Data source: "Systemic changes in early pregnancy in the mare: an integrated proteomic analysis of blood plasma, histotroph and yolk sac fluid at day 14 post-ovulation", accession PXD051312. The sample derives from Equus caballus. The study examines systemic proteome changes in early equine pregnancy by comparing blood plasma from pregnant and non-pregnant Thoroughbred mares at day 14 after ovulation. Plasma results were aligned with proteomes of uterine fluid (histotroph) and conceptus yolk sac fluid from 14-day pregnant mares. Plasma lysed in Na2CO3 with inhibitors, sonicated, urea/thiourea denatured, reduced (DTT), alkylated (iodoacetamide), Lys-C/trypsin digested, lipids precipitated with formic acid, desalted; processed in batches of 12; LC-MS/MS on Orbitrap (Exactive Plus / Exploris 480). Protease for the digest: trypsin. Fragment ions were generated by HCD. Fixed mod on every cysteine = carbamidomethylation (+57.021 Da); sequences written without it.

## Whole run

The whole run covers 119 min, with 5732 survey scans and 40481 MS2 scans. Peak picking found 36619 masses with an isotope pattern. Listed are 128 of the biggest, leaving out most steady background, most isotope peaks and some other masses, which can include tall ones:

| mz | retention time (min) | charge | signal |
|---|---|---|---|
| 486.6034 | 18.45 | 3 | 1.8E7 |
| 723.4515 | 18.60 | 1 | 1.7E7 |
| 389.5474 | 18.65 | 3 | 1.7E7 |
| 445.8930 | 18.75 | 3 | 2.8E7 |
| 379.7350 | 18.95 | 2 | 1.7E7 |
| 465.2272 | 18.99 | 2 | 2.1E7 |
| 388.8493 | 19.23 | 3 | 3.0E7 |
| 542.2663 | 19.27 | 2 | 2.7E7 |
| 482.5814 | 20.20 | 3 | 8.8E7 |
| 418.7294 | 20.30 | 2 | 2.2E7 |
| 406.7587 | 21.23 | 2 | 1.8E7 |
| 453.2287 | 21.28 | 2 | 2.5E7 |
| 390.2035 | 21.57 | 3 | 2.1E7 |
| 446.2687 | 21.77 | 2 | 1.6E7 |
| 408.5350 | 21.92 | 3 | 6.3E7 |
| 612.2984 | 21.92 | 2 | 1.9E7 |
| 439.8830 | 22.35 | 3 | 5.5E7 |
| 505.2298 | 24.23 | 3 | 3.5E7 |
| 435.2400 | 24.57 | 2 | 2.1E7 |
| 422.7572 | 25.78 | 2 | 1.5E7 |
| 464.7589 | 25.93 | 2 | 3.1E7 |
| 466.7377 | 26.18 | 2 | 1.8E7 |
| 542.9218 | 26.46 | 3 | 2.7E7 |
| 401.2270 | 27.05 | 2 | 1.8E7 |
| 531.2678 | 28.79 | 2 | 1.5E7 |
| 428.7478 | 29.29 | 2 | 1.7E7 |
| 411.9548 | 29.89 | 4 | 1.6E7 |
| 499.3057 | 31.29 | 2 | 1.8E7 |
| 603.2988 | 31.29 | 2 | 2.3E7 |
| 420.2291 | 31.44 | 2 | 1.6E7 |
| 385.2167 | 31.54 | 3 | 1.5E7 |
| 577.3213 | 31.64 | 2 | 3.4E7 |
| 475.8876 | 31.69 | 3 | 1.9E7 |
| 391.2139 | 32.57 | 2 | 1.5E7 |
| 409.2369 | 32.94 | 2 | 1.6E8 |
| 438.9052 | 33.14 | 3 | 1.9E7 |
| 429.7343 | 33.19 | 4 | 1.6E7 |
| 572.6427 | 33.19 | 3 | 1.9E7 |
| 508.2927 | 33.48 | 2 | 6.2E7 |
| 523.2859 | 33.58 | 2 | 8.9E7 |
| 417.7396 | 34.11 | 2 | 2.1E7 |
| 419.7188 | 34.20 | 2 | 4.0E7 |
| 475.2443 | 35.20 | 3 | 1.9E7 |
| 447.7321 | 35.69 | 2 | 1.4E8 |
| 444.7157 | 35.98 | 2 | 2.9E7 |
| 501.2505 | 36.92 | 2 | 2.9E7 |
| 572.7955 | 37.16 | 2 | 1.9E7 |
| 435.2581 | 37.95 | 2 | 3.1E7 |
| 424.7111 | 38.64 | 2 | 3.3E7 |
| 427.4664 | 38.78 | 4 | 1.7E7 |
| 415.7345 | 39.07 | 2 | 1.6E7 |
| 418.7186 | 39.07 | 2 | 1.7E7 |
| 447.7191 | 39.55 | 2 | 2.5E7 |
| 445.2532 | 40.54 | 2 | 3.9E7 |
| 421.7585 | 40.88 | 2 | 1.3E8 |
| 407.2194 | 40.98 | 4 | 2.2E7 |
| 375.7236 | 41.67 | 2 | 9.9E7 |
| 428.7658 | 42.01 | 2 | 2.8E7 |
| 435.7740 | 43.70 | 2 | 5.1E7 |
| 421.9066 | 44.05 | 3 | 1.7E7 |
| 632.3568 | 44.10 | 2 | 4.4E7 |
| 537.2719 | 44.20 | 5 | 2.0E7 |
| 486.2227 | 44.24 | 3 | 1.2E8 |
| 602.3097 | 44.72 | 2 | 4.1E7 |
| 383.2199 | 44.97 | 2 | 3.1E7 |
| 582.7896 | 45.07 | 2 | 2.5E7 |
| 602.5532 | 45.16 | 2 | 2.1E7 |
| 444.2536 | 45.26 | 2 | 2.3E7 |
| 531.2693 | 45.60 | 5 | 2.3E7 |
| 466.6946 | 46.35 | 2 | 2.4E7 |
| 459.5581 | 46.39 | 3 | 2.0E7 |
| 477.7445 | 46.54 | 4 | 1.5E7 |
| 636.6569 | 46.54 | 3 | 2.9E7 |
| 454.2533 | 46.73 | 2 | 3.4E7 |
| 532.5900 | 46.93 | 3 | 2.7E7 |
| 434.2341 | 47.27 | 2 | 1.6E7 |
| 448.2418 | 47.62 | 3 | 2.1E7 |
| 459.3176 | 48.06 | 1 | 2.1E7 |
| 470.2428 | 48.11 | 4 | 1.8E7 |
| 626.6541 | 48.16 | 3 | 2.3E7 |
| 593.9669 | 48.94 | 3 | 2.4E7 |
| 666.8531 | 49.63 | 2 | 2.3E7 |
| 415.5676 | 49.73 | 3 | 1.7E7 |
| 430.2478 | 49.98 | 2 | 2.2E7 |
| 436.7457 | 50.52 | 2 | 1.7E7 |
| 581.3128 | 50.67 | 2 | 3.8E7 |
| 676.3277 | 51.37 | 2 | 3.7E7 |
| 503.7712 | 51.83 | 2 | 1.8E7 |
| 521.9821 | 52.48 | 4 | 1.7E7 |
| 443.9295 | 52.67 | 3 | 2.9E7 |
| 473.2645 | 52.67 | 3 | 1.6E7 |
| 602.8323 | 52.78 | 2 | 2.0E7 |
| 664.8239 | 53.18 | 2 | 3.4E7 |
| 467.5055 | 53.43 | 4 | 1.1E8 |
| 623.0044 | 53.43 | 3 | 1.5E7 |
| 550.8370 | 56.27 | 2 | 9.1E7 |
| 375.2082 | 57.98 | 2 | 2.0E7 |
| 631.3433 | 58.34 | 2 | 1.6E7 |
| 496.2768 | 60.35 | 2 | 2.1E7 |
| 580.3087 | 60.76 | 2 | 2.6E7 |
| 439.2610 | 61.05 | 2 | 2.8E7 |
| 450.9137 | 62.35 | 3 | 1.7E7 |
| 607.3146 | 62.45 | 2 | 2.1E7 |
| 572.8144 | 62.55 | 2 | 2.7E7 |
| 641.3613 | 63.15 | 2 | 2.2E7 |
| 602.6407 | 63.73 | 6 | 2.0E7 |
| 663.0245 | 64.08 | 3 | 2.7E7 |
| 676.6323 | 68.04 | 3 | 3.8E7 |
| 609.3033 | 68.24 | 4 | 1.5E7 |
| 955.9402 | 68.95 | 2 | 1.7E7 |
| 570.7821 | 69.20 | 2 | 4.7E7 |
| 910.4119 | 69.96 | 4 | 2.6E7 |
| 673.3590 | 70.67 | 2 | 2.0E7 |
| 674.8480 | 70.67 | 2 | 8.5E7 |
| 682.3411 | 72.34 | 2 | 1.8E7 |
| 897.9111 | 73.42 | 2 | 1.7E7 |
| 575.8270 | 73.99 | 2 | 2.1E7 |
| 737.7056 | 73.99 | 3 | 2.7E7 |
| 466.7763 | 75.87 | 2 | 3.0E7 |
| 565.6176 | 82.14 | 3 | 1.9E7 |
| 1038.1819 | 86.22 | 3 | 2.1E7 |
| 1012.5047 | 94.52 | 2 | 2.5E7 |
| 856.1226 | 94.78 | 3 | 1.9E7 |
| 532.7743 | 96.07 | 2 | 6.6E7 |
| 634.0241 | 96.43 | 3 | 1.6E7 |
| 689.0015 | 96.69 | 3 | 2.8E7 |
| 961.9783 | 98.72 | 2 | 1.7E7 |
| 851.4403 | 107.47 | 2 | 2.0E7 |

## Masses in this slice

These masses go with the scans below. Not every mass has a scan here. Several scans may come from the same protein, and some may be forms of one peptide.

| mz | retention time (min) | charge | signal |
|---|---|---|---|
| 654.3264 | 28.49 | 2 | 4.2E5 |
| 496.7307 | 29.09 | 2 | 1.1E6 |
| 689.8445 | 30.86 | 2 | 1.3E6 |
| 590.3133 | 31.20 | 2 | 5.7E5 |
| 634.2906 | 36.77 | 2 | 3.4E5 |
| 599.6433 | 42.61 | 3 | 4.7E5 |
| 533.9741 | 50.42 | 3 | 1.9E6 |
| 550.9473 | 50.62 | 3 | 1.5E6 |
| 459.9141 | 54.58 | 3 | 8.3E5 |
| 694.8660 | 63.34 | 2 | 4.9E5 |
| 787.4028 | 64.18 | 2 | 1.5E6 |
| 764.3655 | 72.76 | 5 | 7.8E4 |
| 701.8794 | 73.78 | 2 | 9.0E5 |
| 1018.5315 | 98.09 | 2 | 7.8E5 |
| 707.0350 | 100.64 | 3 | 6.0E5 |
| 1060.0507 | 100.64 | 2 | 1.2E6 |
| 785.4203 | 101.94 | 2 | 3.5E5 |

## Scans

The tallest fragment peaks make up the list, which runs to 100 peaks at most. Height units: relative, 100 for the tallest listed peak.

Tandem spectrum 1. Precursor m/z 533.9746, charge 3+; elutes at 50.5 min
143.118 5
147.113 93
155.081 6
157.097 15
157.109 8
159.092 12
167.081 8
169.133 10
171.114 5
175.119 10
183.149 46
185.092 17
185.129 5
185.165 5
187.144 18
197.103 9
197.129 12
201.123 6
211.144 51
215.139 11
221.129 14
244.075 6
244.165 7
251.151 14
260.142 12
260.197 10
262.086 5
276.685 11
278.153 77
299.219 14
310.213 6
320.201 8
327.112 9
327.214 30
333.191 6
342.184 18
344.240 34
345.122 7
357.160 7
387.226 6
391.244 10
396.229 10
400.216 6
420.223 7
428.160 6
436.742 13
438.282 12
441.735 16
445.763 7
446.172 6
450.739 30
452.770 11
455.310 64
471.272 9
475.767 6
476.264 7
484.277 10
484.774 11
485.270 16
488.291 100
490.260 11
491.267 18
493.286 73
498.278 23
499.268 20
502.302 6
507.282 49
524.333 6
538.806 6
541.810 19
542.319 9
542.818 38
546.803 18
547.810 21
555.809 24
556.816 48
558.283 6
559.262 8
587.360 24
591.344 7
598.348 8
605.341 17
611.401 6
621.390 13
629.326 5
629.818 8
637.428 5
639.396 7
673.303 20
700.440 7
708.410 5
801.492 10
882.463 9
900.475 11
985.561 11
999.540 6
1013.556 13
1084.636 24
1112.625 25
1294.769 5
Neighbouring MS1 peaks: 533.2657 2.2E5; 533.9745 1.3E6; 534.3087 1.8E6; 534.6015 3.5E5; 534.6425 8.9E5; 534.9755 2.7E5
Peak assignments:
  488.291 y4
  147.113 y1
  278.153 y2
  455.310 b4
  211.144 internal PL
  507.282 b9++
  556.816 b10++
  183.149 internal PL-CO
  327.214 b3
  450.739 b8++
  1112.625 b10
  587.360 y5
  1084.636 a10
  498.278 b9-H2O++
  547.810 b10-H2O++
  187.144 internal TI-CO
  342.184 internal PLM
  605.341 b11++
  185.092 internal PS
  441.735 b8-H2O++
  157.097 internal PS-CO
  299.219 a3
  621.390 b6-H2O
  1013.556 b9
  197.129 internal VP
  438.282 b4-NH3
  260.142 y2-H2O
  215.139 internal TI
  985.561 a9
  276.685 b5++
  900.475 b8
  801.492 y7
  169.133 internal VP-CO
  882.463 b8-H2O
  327.112 internal PSC-H2O
  197.103 b2-NH3
  167.081 internal PS-H2O
  320.201 b6++
  639.396 b6
  700.440 y6
  345.122 internal PSC
  446.172 internal PSCT
  400.216 b7++
  310.213 internal IVP
  244.075 internal CT-H2O
  611.401 a6
  143.118 internal GL-CO
  262.086 internal CT
  171.114 internal GL
Peptide: RGLKPSCTIVPLMK (0.99)

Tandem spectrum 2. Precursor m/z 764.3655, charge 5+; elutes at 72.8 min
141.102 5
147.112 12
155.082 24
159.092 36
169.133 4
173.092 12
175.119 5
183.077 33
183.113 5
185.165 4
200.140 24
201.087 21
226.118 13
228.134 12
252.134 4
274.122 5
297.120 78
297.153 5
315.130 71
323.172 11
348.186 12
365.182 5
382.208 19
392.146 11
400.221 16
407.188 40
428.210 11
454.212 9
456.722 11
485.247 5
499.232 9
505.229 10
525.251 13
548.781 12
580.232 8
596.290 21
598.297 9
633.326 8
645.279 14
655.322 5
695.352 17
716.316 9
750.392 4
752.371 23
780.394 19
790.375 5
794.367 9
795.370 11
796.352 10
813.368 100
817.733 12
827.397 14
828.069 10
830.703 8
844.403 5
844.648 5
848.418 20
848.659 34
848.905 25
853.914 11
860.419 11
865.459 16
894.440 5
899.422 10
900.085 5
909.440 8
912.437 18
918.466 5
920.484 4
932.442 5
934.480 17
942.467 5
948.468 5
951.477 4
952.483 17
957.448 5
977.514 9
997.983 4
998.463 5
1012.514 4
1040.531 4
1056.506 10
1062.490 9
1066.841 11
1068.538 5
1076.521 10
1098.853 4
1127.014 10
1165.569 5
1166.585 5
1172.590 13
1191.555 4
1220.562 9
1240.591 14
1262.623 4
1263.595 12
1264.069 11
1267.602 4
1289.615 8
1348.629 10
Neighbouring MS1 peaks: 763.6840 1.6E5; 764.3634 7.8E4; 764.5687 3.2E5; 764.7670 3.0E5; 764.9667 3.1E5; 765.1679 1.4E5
Peak assignments:
  813.368 y7
  297.120 b3-H2O
  315.130 b3
  407.188 y7++
  159.092 imm. W
  183.077 b2-H2O
  200.140 internal NI-CO
  155.082 internal PG
  201.087 b2
  912.437 y8
  400.221 a4
  645.279 y5
  226.118 internal PGA
  525.251 internal PPGAMA
  1263.595 y21++
  228.134 internal NI
  348.186 y3
  173.092 a2
  147.112 y1
  795.370 y7-H2O
  456.722 y8++
  428.210 b4
  853.914 y15++
  323.172 internal PPGA
  1056.506 b20++
  1127.014 y19++
  1348.629 y23++
  899.422 y23+++
  796.352 y7-NH3
  454.212 internal PPGAM
  1062.490 y18++
  716.316 y6
  499.232 internal PGAMAA
  909.440 y16-NH3++
  580.232 internal PACHN
  485.247 y4
  1165.569 y11
  274.122 internal AMA
  1068.538 y10
  894.440 y8-H2O
  932.442 y24+++
  252.134 internal PPG
  997.983 y17++
  1262.623 y12
Peptide: EANIPPGAMAAVGLSWEECKQRCPPGVVPACHNSK (0.99)

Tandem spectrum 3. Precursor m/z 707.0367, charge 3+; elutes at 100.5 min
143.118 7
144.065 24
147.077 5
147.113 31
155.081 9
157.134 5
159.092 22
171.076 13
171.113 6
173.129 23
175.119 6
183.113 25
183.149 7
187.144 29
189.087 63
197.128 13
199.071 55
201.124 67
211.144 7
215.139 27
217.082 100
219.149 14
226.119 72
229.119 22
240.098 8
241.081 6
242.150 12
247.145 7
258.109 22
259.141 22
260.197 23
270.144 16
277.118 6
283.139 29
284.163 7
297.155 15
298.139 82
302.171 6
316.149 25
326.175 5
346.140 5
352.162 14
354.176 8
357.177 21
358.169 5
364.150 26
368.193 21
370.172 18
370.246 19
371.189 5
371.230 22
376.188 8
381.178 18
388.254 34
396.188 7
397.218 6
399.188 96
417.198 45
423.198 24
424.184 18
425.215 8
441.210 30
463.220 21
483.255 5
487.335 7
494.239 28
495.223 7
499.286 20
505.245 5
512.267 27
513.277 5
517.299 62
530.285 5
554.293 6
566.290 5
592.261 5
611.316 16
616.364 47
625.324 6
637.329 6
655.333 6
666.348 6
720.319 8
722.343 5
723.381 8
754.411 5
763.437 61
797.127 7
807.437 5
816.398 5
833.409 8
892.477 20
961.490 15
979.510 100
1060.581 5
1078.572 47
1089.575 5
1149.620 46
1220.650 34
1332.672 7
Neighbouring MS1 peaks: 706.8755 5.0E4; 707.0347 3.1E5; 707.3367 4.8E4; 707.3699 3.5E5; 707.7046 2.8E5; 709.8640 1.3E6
Peak assignments:
  217.082 b2
  979.510 y8
  399.188 b4-H2O
  298.139 b3-H2O
  226.119 internal PQ
  201.124 internal TV
  189.087 a2
  517.299 y4
  763.437 y6
  199.071 b2-H2O
  616.364 y5
  1078.572 y9
  1149.620 y10
  417.198 b4
  388.254 y3
  1220.650 y11
  147.113 y1
  187.144 internal TI-CO
  283.139 internal GPQ
  512.267 b5-H2O
  215.139 internal TI
  364.150 internal SEF
  183.113 internal TV-H2O
  316.149 b3
  260.197 y2
  173.129 internal TV-CO
  258.109 internal EQ
  371.230 y3-NH3
  229.119 internal VE
  357.177 internal VEQ
  368.193 internal PQAA
  463.220 internal VSEF
  499.286 y4-H2O
  892.477 y7
  370.246 y3-H2O
  370.172 internal SGPQ
  297.155 internal PQA
  961.490 y8-H2O
  219.149 internal FV-CO
  197.128 internal TI-H2O
  242.150 internal QL
  155.081 internal GP
  240.098 internal EQ-H2O
  723.381 y13++
  376.188 internal EFV
  354.176 internal GPQA
  143.118 internal AV-CO
  247.145 internal FV
  284.163 internal TVT-H2O
  302.171 internal TVT
  554.293 internal PQAAVS
  277.118 internal EF
  666.348 y12-NH3++
  171.113 internal AV
  1060.581 y9-H2O
  530.285 b5
  346.140 internal SEF-H2O
Peptide: DTVTISGPQAAVSEFVEQLK (0.99)

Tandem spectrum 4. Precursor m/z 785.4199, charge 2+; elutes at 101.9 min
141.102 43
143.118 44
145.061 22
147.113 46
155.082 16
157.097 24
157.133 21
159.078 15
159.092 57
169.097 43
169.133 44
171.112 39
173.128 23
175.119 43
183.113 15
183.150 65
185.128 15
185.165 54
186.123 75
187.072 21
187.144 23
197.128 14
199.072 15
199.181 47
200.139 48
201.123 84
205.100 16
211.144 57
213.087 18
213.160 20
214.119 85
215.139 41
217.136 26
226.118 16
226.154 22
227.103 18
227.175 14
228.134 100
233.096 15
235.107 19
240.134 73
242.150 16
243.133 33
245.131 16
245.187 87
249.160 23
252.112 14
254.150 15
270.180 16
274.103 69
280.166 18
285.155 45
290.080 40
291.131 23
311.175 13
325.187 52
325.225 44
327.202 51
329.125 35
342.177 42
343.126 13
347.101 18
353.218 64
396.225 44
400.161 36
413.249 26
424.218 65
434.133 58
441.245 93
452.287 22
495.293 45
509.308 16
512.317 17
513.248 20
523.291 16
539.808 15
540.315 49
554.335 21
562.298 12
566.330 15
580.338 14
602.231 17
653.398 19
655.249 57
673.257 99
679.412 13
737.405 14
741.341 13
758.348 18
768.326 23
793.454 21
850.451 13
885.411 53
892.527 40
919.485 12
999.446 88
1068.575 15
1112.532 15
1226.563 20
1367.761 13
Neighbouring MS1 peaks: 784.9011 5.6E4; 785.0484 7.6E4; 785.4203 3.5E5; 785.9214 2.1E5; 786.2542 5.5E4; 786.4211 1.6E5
Peak assignments:
  673.257 b7
  999.446 b11
  245.187 y2
  274.103 b3
  434.133 b4
  655.249 b7-H2O
  885.411 b9
  768.326 b8-H2O
  145.061 b2
  1226.563 b13
  602.231 b6
  1112.532 b12
  227.175 y2-H2O
Peptide: SGECPAAIVGGINVLL (0.99)

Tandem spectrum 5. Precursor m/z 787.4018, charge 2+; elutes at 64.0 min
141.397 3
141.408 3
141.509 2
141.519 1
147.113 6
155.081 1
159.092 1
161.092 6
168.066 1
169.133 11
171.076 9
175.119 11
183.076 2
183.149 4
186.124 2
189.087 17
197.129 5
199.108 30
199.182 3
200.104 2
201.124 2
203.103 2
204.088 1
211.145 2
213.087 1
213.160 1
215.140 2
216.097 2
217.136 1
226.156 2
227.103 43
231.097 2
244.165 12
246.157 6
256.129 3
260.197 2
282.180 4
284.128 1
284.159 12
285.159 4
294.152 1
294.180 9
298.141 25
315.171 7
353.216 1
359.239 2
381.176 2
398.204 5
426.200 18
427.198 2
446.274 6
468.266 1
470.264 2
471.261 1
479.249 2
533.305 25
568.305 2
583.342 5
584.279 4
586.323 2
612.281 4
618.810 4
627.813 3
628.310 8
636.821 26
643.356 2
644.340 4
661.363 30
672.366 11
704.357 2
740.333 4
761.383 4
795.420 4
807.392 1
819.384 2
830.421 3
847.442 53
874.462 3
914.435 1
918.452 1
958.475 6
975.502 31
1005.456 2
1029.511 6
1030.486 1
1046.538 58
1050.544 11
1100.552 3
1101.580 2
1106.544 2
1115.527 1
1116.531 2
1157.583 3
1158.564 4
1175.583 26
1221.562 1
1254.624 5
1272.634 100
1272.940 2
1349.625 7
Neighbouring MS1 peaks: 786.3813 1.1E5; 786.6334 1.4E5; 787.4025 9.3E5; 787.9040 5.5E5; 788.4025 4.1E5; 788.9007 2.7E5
Peak assignments:
  1272.634 y11
  1046.538 y9
  847.442 y7
  227.103 internal PE
  975.502 y8
  199.108 internal PE-CO
  661.363 y6
  636.821 y11++
  1175.583 y10
  298.141 internal PEA
  533.305 y5
  426.200 internal PEAQ
  189.087 b2
  284.159 b3-H2O
  175.119 y1
  171.076 b2-H2O
  628.310 y11-NH3++
  246.157 y2
  161.092 a2
  446.274 y4
  958.475 y8-NH3
  1029.511 y9-NH3
  1254.624 y11-H2O
  740.333 internal PEAQWQ
  644.340 y6-NH3
  1158.564 y10-NH3
  183.149 internal IP-CO
  612.281 internal PEAQW
  830.421 y7-NH3
  627.813 y11-H2O++
  643.356 y6-H2O
  211.145 internal IP
  200.104 internal AQ
  479.249 y8-H2O++
  201.124 internal SI
  359.239 y3
  216.097 internal QS
  159.092 imm. W
Peptide: TSIPEAQWQSSLAR (0.99)

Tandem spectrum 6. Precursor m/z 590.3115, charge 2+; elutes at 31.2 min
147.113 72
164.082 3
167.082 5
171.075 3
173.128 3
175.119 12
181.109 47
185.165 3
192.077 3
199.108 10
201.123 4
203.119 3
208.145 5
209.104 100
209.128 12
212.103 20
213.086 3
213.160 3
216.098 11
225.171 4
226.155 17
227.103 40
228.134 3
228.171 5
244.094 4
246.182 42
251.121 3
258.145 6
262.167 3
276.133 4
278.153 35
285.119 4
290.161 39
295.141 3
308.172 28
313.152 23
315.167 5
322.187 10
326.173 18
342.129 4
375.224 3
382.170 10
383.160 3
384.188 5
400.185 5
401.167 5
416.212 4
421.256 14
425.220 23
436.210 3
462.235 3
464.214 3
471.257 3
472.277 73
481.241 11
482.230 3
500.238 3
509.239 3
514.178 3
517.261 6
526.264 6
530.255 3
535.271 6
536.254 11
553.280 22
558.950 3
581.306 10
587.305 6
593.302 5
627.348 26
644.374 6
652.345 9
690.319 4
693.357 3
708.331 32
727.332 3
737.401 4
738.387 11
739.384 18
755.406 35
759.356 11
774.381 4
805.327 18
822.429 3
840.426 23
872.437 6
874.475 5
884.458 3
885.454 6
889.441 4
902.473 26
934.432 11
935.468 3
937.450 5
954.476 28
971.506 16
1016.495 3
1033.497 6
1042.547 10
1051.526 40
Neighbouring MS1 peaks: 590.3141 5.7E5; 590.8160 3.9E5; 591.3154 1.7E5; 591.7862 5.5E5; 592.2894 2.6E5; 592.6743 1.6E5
Peak assignments:
  147.113 y1
  1051.526 y9
  755.406 b7
  278.153 y2
  954.476 y8
  902.473 b8
  627.348 b6
  840.426 y7
  313.152 internal PNT
  425.220 y3
  553.280 y4
  739.384 y6
  226.155 b2
  209.128 b2-NH3
  738.387 b7-NH3
  536.254 y4-NH3
  581.306 p-H2O++
  322.187 b3-H2O
  652.345 y5
  535.271 y4-H2O
  885.454 b8-NH3
  526.264 y9++
  517.261 b9++
  937.450 y8-NH3
  208.145 b2-H2O
  400.185 internal PNTS
  315.167 internal SVQ
  874.475 a8
  737.401 b7-H2O
  416.212 internal TSVQ
  462.235 internal SVQF
  884.458 b8-H2O
  822.429 y7-H2O
  1016.495 b9-NH3
  295.141 internal PNT-H2O
Peptide: KPNTSVQFMK (0.99)

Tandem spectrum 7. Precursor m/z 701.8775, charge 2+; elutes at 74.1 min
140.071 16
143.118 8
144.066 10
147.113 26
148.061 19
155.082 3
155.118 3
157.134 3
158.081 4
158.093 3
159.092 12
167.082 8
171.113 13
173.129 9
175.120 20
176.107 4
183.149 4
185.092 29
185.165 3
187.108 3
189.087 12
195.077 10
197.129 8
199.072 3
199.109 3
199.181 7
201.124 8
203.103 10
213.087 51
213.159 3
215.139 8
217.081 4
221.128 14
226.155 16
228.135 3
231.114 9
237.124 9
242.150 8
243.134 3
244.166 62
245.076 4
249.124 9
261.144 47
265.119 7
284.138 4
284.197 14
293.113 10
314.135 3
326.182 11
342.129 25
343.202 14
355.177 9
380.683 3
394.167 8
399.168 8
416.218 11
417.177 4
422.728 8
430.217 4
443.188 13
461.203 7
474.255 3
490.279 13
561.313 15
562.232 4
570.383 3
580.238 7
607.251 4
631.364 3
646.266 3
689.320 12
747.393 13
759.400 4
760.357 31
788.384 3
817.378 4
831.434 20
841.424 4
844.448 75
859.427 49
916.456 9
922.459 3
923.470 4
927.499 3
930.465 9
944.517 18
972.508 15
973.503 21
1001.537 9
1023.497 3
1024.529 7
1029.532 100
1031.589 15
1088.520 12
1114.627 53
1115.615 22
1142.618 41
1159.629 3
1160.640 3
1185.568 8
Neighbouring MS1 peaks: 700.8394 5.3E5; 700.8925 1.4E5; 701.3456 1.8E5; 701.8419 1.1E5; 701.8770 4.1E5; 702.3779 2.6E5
Peak assignments:
  1029.532 b11
  1114.627 a12
  859.427 b9
  261.144 y2
  1142.618 b12
  760.357 b8
  831.434 a9
  148.061 y1
  944.517 a10
  972.508 b10
  284.197 internal AVL
  689.320 b7
  1001.537 a11
  355.177 b4-NH3
  430.217 b9++
  243.134 y2-H2O
  380.683 b8++
Peptide: ASGRTSEAVLGLLE (0.99)

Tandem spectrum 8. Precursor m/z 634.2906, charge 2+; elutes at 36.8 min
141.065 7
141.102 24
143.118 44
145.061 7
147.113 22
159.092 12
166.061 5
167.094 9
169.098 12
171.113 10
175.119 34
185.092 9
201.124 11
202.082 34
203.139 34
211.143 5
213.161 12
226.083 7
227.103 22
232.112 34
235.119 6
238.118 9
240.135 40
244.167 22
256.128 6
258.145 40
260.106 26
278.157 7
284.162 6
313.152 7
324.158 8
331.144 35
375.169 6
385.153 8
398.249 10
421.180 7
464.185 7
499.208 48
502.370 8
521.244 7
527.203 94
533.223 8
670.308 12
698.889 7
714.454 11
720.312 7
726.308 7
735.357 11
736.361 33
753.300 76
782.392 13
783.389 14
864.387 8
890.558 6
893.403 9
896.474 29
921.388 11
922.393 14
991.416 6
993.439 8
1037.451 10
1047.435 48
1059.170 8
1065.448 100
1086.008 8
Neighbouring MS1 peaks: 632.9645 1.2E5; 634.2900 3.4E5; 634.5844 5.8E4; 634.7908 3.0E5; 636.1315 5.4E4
Peak assignments:
  1065.448 b11
  527.203 b5
  753.300 b7
  1047.435 b11-H2O
  499.208 a5
  240.135 internal SGL-H2O
  258.145 internal SGL
  203.139 y2
  202.082 b2
  921.388 b9
  1037.451 a11
  238.118 internal PAS-H2O
  324.158 internal PEP
  533.223 b11++
  421.180 internal GHPE
  313.152 internal PASG
  256.128 internal PAS
Peptide: SNMGHPEPASGLA (0.70)

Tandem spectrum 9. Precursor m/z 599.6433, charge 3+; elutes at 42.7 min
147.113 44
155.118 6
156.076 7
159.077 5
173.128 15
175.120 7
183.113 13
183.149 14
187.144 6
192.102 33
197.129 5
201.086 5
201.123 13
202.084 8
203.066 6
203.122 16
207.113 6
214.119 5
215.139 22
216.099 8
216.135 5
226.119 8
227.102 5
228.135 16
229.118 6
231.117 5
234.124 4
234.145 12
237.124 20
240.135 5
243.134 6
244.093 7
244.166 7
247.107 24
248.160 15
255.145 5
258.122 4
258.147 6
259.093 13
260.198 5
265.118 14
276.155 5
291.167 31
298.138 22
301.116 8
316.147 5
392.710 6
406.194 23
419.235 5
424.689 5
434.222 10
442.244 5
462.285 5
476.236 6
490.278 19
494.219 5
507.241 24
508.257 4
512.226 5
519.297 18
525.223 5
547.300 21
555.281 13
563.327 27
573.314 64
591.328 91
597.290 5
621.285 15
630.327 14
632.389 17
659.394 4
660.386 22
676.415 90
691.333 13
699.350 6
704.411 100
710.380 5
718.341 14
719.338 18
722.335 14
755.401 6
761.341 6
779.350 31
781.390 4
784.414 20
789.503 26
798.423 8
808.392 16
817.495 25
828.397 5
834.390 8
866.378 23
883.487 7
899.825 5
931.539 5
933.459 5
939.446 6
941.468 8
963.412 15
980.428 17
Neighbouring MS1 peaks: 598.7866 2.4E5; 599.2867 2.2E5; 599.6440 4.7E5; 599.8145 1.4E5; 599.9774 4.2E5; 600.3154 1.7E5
Peak assignments:
  704.411 b6
  591.328 b5
  676.415 a6
  573.314 b5-H2O
  147.113 y1
  291.167 y3
  779.350 y8
  563.327 a5
  789.503 a7
  817.495 b7
  507.241 y5
  406.194 y4
  866.378 y9
  490.278 b4
  980.428 y10
  621.285 y6
  963.412 y10-NH3
  722.335 y7
  234.145 y2
  761.341 y8-H2O
  462.285 a4
  419.235 b3
  216.135 y2-H2O
  931.539 b8
  424.689 y9-H2O++
Peptide: RVYATILNSGTNTDGSK (0.99)

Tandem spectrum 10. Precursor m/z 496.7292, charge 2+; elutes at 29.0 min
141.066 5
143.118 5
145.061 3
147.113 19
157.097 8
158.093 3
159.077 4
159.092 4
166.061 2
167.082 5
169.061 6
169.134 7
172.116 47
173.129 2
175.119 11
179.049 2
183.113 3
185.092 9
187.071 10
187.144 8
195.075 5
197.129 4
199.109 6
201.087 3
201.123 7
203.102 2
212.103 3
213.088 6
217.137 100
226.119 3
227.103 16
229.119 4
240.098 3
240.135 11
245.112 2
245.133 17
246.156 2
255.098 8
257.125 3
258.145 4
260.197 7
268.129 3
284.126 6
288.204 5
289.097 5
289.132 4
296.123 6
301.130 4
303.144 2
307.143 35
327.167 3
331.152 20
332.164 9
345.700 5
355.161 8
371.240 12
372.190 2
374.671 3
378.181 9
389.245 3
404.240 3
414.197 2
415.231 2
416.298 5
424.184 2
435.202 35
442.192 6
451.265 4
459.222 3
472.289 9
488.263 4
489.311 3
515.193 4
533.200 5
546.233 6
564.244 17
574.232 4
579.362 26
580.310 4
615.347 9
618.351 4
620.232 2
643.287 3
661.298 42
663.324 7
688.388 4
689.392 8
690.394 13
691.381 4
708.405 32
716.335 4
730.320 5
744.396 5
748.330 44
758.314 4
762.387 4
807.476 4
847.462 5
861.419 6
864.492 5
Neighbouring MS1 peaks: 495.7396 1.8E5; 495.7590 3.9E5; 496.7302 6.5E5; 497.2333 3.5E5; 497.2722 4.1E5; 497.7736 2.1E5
Peak assignments:
  217.137 a2
  748.330 y7
  661.298 y6
  435.202 y4
  307.143 y2
  331.152 y6++
  147.113 y1
  564.244 y5
  245.133 b2
  227.103 internal PE
  187.071 internal EG
  332.164 b3
  185.092 internal SP
  378.181 y3
  157.097 internal SP-CO
  355.161 internal PEGA
  201.123 internal LS
  546.233 y5-H2O
  169.061 internal EG-H2O
  199.109 internal PE-CO
  861.419 y8
  284.126 internal PEG
  289.097 internal GAC
  730.320 y7-H2O
  167.082 internal SP-H2O
  515.193 internal PEGAC
  289.132 y2-H2O
  159.077 internal EG-CO
  183.113 internal LS-H2O
  643.287 y6-H2O
  374.671 y7++
  173.129 internal LS-CO
Peptide: MLSPEGACK (0.99)

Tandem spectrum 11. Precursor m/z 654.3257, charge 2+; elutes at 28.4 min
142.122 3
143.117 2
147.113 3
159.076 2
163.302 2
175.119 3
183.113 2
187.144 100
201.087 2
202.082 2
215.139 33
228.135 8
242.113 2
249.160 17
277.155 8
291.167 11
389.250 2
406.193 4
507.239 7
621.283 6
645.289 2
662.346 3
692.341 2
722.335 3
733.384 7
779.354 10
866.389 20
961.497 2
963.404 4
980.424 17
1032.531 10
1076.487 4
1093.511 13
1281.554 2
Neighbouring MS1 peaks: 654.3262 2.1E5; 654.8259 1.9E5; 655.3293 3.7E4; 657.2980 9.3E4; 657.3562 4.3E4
Relative to scan 9, this peptide measures about 489.27 Da lighter. Shared peaks include that scan's y3, y4, y5, y6, y7, y8, y9 and y10. Shifted by that mass: that scan's b6 to 215.139 (b2 here).
Peak assignments:
  187.144 a2
  215.139 b2
  866.389 y9
  980.424 y10
  1093.511 y11
  291.167 y3
  779.354 y8
  228.135 internal LN
  507.239 y5
  621.283 y6
  406.193 y4
  963.404 y10-NH3
  1076.487 y11-NH3
  722.335 y7
  147.113 y1
  202.082 internal NS
  159.076 internal GT
Peptide: TILNSGTNTDGSK (0.99)

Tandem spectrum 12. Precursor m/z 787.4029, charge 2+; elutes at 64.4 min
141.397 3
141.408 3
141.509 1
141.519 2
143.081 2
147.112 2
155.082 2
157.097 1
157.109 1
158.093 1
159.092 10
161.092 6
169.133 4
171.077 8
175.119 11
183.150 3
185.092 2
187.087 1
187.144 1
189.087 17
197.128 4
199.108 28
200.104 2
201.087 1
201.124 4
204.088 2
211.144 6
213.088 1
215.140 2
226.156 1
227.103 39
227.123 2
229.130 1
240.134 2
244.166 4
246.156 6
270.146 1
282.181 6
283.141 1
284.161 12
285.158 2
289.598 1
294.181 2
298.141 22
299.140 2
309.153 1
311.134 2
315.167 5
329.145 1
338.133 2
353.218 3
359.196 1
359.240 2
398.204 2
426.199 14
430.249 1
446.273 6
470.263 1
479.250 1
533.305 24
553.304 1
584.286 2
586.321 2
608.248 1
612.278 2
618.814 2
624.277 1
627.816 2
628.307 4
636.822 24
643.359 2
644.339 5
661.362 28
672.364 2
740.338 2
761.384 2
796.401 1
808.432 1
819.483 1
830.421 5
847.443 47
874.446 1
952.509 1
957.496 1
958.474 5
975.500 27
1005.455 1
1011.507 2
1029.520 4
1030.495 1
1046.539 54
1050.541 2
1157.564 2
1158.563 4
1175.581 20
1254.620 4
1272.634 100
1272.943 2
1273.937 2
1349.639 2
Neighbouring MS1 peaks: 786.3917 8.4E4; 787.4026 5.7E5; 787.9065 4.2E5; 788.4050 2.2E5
Same precursor as scan 5 and at about the same time. The peaks in common include scan 5's y5, y6, y7, y8, y9, y10, y11 and y11++.
Peak assignments:
  1272.634 y11
  1046.539 y9
  847.443 y7
  227.103 internal PE
  661.362 y6
  199.108 internal PE-CO
  975.500 y8
  533.305 y5
  636.822 y11++
  298.141 internal PEA
  1175.581 y10
  189.087 b2
  426.199 internal PEAQ
  284.161 b3-H2O
  175.119 y1
  159.092 imm. W
  171.077 b2-H2O
  446.273 y4
  211.144 internal IP
  161.092 a2
  246.156 y2
  958.474 y8-NH3
  644.339 y6-NH3
  830.421 y7-NH3
  628.307 y11-NH3++
  1029.520 y9-NH3
  1158.563 y10-NH3
  1254.620 y11-H2O
  201.124 internal SI
  183.150 internal IP-CO
  311.134 internal EAQ-H2O
  740.338 internal PEAQWQ
  359.240 y3
  612.278 internal PEAQW
  1157.564 y10-H2O
  627.816 y11-H2O++
  200.104 internal AQ
  201.087 internal EA
  329.145 internal EAQ
  479.250 y8-H2O++
  957.496 y8-H2O
  158.093 y1-NH3
  359.196 internal SSLA
  229.130 y2-NH3
  157.109 y1-H2O
Peptide: TSIPEAQWQSSLAR (0.99)

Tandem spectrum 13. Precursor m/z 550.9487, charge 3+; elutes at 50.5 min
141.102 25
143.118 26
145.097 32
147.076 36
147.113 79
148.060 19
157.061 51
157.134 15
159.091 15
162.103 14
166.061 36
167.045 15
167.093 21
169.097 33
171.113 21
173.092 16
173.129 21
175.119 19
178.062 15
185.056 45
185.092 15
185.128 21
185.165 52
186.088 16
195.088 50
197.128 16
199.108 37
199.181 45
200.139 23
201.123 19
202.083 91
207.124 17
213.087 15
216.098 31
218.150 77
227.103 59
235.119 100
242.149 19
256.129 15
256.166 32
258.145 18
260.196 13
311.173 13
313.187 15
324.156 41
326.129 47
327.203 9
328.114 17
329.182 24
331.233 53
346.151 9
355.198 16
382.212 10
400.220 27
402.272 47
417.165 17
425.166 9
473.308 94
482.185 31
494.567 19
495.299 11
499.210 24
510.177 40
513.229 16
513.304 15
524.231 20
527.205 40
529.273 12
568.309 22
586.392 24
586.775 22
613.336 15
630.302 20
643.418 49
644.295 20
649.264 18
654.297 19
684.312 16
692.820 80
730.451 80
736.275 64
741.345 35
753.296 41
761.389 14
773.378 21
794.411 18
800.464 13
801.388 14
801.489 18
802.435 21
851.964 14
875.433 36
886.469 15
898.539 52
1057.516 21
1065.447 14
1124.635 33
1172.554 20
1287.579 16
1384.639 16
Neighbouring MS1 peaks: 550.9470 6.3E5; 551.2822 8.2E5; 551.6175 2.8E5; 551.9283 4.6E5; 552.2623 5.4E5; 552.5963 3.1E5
Peak assignments:
  473.308 y5
  202.083 b2
  730.451 y8
  147.113 y1
  218.150 y2
  736.275 b7-NH3
  331.233 y3
  898.539 y10
  643.418 y7
  326.129 internal MGH
  402.272 y4
  185.056 b2-NH3
  324.156 internal PEP
  753.296 b7
  510.177 b5-NH3
  527.205 b5
  1124.635 y12
  256.166 internal LAA
  216.098 internal ASG
  499.210 a5
  586.392 y6
  329.182 internal ASGL
  200.139 y2-H2O
  242.149 internal GLA
  201.123 y2-NH3
  801.489 y9
  258.145 internal SGL
  417.165 b8-NH3++
  256.129 internal PAS
  313.187 internal GLAA
  1065.447 b11
  327.203 internal AALA
Peptide: SNMGHPEPASGLAALAK (0.99)

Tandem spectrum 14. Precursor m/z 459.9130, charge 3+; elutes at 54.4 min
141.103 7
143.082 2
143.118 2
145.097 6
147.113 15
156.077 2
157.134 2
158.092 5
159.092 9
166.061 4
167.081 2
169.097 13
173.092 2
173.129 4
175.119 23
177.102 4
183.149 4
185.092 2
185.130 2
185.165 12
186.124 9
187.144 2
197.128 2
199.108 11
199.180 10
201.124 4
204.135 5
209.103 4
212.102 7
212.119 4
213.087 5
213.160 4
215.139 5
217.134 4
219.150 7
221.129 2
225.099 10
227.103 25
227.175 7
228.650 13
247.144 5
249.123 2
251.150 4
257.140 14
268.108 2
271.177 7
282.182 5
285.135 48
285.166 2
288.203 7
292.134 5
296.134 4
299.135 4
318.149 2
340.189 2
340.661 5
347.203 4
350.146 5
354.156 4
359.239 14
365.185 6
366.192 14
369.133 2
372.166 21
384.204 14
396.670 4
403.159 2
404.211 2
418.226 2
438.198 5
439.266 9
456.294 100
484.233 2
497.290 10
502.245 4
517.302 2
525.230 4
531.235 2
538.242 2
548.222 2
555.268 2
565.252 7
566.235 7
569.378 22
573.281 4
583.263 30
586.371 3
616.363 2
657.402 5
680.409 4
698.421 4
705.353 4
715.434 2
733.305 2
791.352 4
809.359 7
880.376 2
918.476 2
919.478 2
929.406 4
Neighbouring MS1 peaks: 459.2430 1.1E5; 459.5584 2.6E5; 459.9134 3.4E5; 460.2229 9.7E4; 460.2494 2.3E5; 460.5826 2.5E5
Peak assignments:
  456.294 y4
  285.135 b2
  583.263 b5
  227.103 internal PE
  175.119 y1
  569.378 y5
  372.166 b3
  257.140 a2
  359.239 y3
  228.650 y4++
  169.097 internal PA
  199.108 internal PE-CO
  225.099 internal HS
  439.266 y4-NH3
  212.102 internal PN
  809.359 b7
  271.177 y2-NH3
  566.235 b5-NH3
  288.203 y2
  141.103 internal PA-CO
  565.252 b5-H2O
  282.182 internal IPA
  158.092 y1-NH3
  438.198 internal PNPE
  340.661 b6++
  292.134 b5++
  354.156 b3-H2O
  396.670 b7-NH3++
  698.421 y6
  299.135 internal SPN
  791.352 b7-H2O
  680.409 y6-H2O
  185.092 internal SP
  157.134 internal AL-CO
  167.081 internal SP-H2O
  185.130 internal AL
  555.268 a5
  340.189 internal PEI
Peptide: FHSPNPEIPALR (0.99)

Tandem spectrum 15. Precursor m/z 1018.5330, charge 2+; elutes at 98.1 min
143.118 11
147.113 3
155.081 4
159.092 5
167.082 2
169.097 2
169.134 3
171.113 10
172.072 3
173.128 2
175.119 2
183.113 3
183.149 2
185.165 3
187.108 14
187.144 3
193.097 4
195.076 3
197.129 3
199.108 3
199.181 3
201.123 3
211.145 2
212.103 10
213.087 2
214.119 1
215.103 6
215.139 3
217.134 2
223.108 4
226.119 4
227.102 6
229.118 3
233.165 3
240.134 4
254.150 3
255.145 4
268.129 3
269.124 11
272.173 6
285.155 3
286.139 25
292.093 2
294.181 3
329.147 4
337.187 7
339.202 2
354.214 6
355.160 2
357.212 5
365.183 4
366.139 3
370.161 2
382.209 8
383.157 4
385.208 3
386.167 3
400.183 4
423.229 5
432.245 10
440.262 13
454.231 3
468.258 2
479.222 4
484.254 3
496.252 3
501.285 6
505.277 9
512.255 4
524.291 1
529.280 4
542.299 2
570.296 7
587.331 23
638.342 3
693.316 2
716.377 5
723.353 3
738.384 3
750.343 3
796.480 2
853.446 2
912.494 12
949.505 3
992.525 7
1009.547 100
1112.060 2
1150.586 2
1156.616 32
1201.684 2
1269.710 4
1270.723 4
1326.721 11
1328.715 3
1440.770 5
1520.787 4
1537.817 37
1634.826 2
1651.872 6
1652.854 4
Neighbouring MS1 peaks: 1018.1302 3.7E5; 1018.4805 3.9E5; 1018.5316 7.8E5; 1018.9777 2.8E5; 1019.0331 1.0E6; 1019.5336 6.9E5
Peak assignments:
  1009.547 y9
  1537.817 y14
  1156.616 y10
  286.139 b3
  587.331 y5
  187.108 internal DV-CO
  440.262 y4
  912.494 y8
  143.118 a2
  1326.721 y12
  269.124 internal PNG
  171.113 b2
  212.103 internal NP
  505.277 y9++
  382.209 internal PNGL
  992.525 y9-NH3
  570.296 internal PPVEF
  215.103 internal DV
  1651.872 y15
  272.173 y2
  357.212 a4
  716.377 y6
  1440.770 y13
  1520.787 y14-NH3
  1270.723 y11 M+1
  255.145 y2-NH3
  1269.710 y11
  529.280 internal PNGLF
  329.147 internal DVN
  285.155 internal NGL
  229.118 internal ID
  268.129 b3-H2O
  750.343 b8-NH3
  294.181 internal PPV
  197.129 internal PV
  172.072 internal NG
  385.208 b4
  169.134 internal PV-CO
  201.123 internal ID-CO
  175.119 y1
  693.316 b7-NH3
  169.097 internal PA
  1634.826 y15-NH3
  214.119 internal VN
Peptide: GIDVNPNGLFPPVEFPAPR (0.99)

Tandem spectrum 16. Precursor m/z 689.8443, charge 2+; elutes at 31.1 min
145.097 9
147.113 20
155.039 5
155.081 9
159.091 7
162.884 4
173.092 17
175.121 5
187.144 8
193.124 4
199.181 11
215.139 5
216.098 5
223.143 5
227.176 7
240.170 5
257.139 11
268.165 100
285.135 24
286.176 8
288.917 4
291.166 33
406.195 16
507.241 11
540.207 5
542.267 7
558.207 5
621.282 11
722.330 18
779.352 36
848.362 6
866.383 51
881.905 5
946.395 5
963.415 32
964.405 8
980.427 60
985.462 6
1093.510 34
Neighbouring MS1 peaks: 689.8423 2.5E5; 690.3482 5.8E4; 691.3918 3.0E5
Compared with scan 11, this peptide measures about 71.04 Da heavier. Shared peaks include scan 11's y4, y5, y6, y7, y8, y9, y10 and y11. Shifted by that mass: scan 11's b2 to 286.176 (b3 here).
Peak assignments:
  268.165 b3-H2O
  980.427 y10
  866.383 y9
  779.352 y8
  1093.510 y11
  291.166 y3
  147.113 y1
  722.330 y7
  173.092 b2
  406.195 y4
  199.181 internal IL-CO
  507.241 y5
  621.282 y6
  145.097 a2
  155.081 b2-H2O
  286.176 b3
  187.144 internal TI-CO
  227.176 internal IL
  216.098 internal TN
  215.139 internal TI
Peptide: ATILNSGTNTDGSK (0.99)

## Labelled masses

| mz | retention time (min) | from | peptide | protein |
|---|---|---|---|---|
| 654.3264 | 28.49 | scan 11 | TILNSGTNTDGSK | FASN |
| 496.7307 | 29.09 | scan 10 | MLSPEGACK | FASN |
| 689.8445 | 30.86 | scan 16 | ATILNSGTNTDGSK | FASN |
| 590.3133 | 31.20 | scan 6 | KPNTSVQFMK | FASN |
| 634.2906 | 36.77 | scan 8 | SNMGHPEPASGLA (uncertain) | FASN, if the peptide is right |
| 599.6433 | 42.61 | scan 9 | RVYATILNSGTNTDGSK | FASN |
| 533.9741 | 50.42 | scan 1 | RGLKPSCTIVPLMK | FASN |
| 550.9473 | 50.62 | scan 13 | SNMGHPEPASGLAALAK | FASN |
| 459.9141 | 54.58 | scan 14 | FHSPNPEIPALR | FASN |
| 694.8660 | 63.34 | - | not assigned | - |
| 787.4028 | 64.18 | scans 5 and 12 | TSIPEAQWQSSLAR | FASN |
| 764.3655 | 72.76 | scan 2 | EANIPPGAMAAVGLSWEECKQRCPPGVVPACHNSK | FASN |
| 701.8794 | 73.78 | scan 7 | ASGRTSEAVLGLLE | FASN |
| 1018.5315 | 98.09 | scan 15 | GIDVNPNGLFPPVEFPAPR | FASN |
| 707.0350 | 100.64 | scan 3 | DTVTISGPQAAVSEFVEQLK | FASN |
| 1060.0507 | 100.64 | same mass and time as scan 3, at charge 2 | DTVTISGPQAAVSEFVEQLK | FASN |
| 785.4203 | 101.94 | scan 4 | SGECPAAIVGGINVLL | FASN |

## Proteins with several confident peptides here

- Scans 1, 2, 3, 4, 5, 6, 7, 9, 10, 11, 12, 13, 14, 15 and 16: 14 peptides of Fatty acid synthase (FASN, F7DDN1). These scans cover residues 255-280, 283-291, 319-335, 405-421, 437-448, 504-517, 690-744, 793-806, 851-864 and 885-903 of its 2594 residues. Scan 8 may belong here too.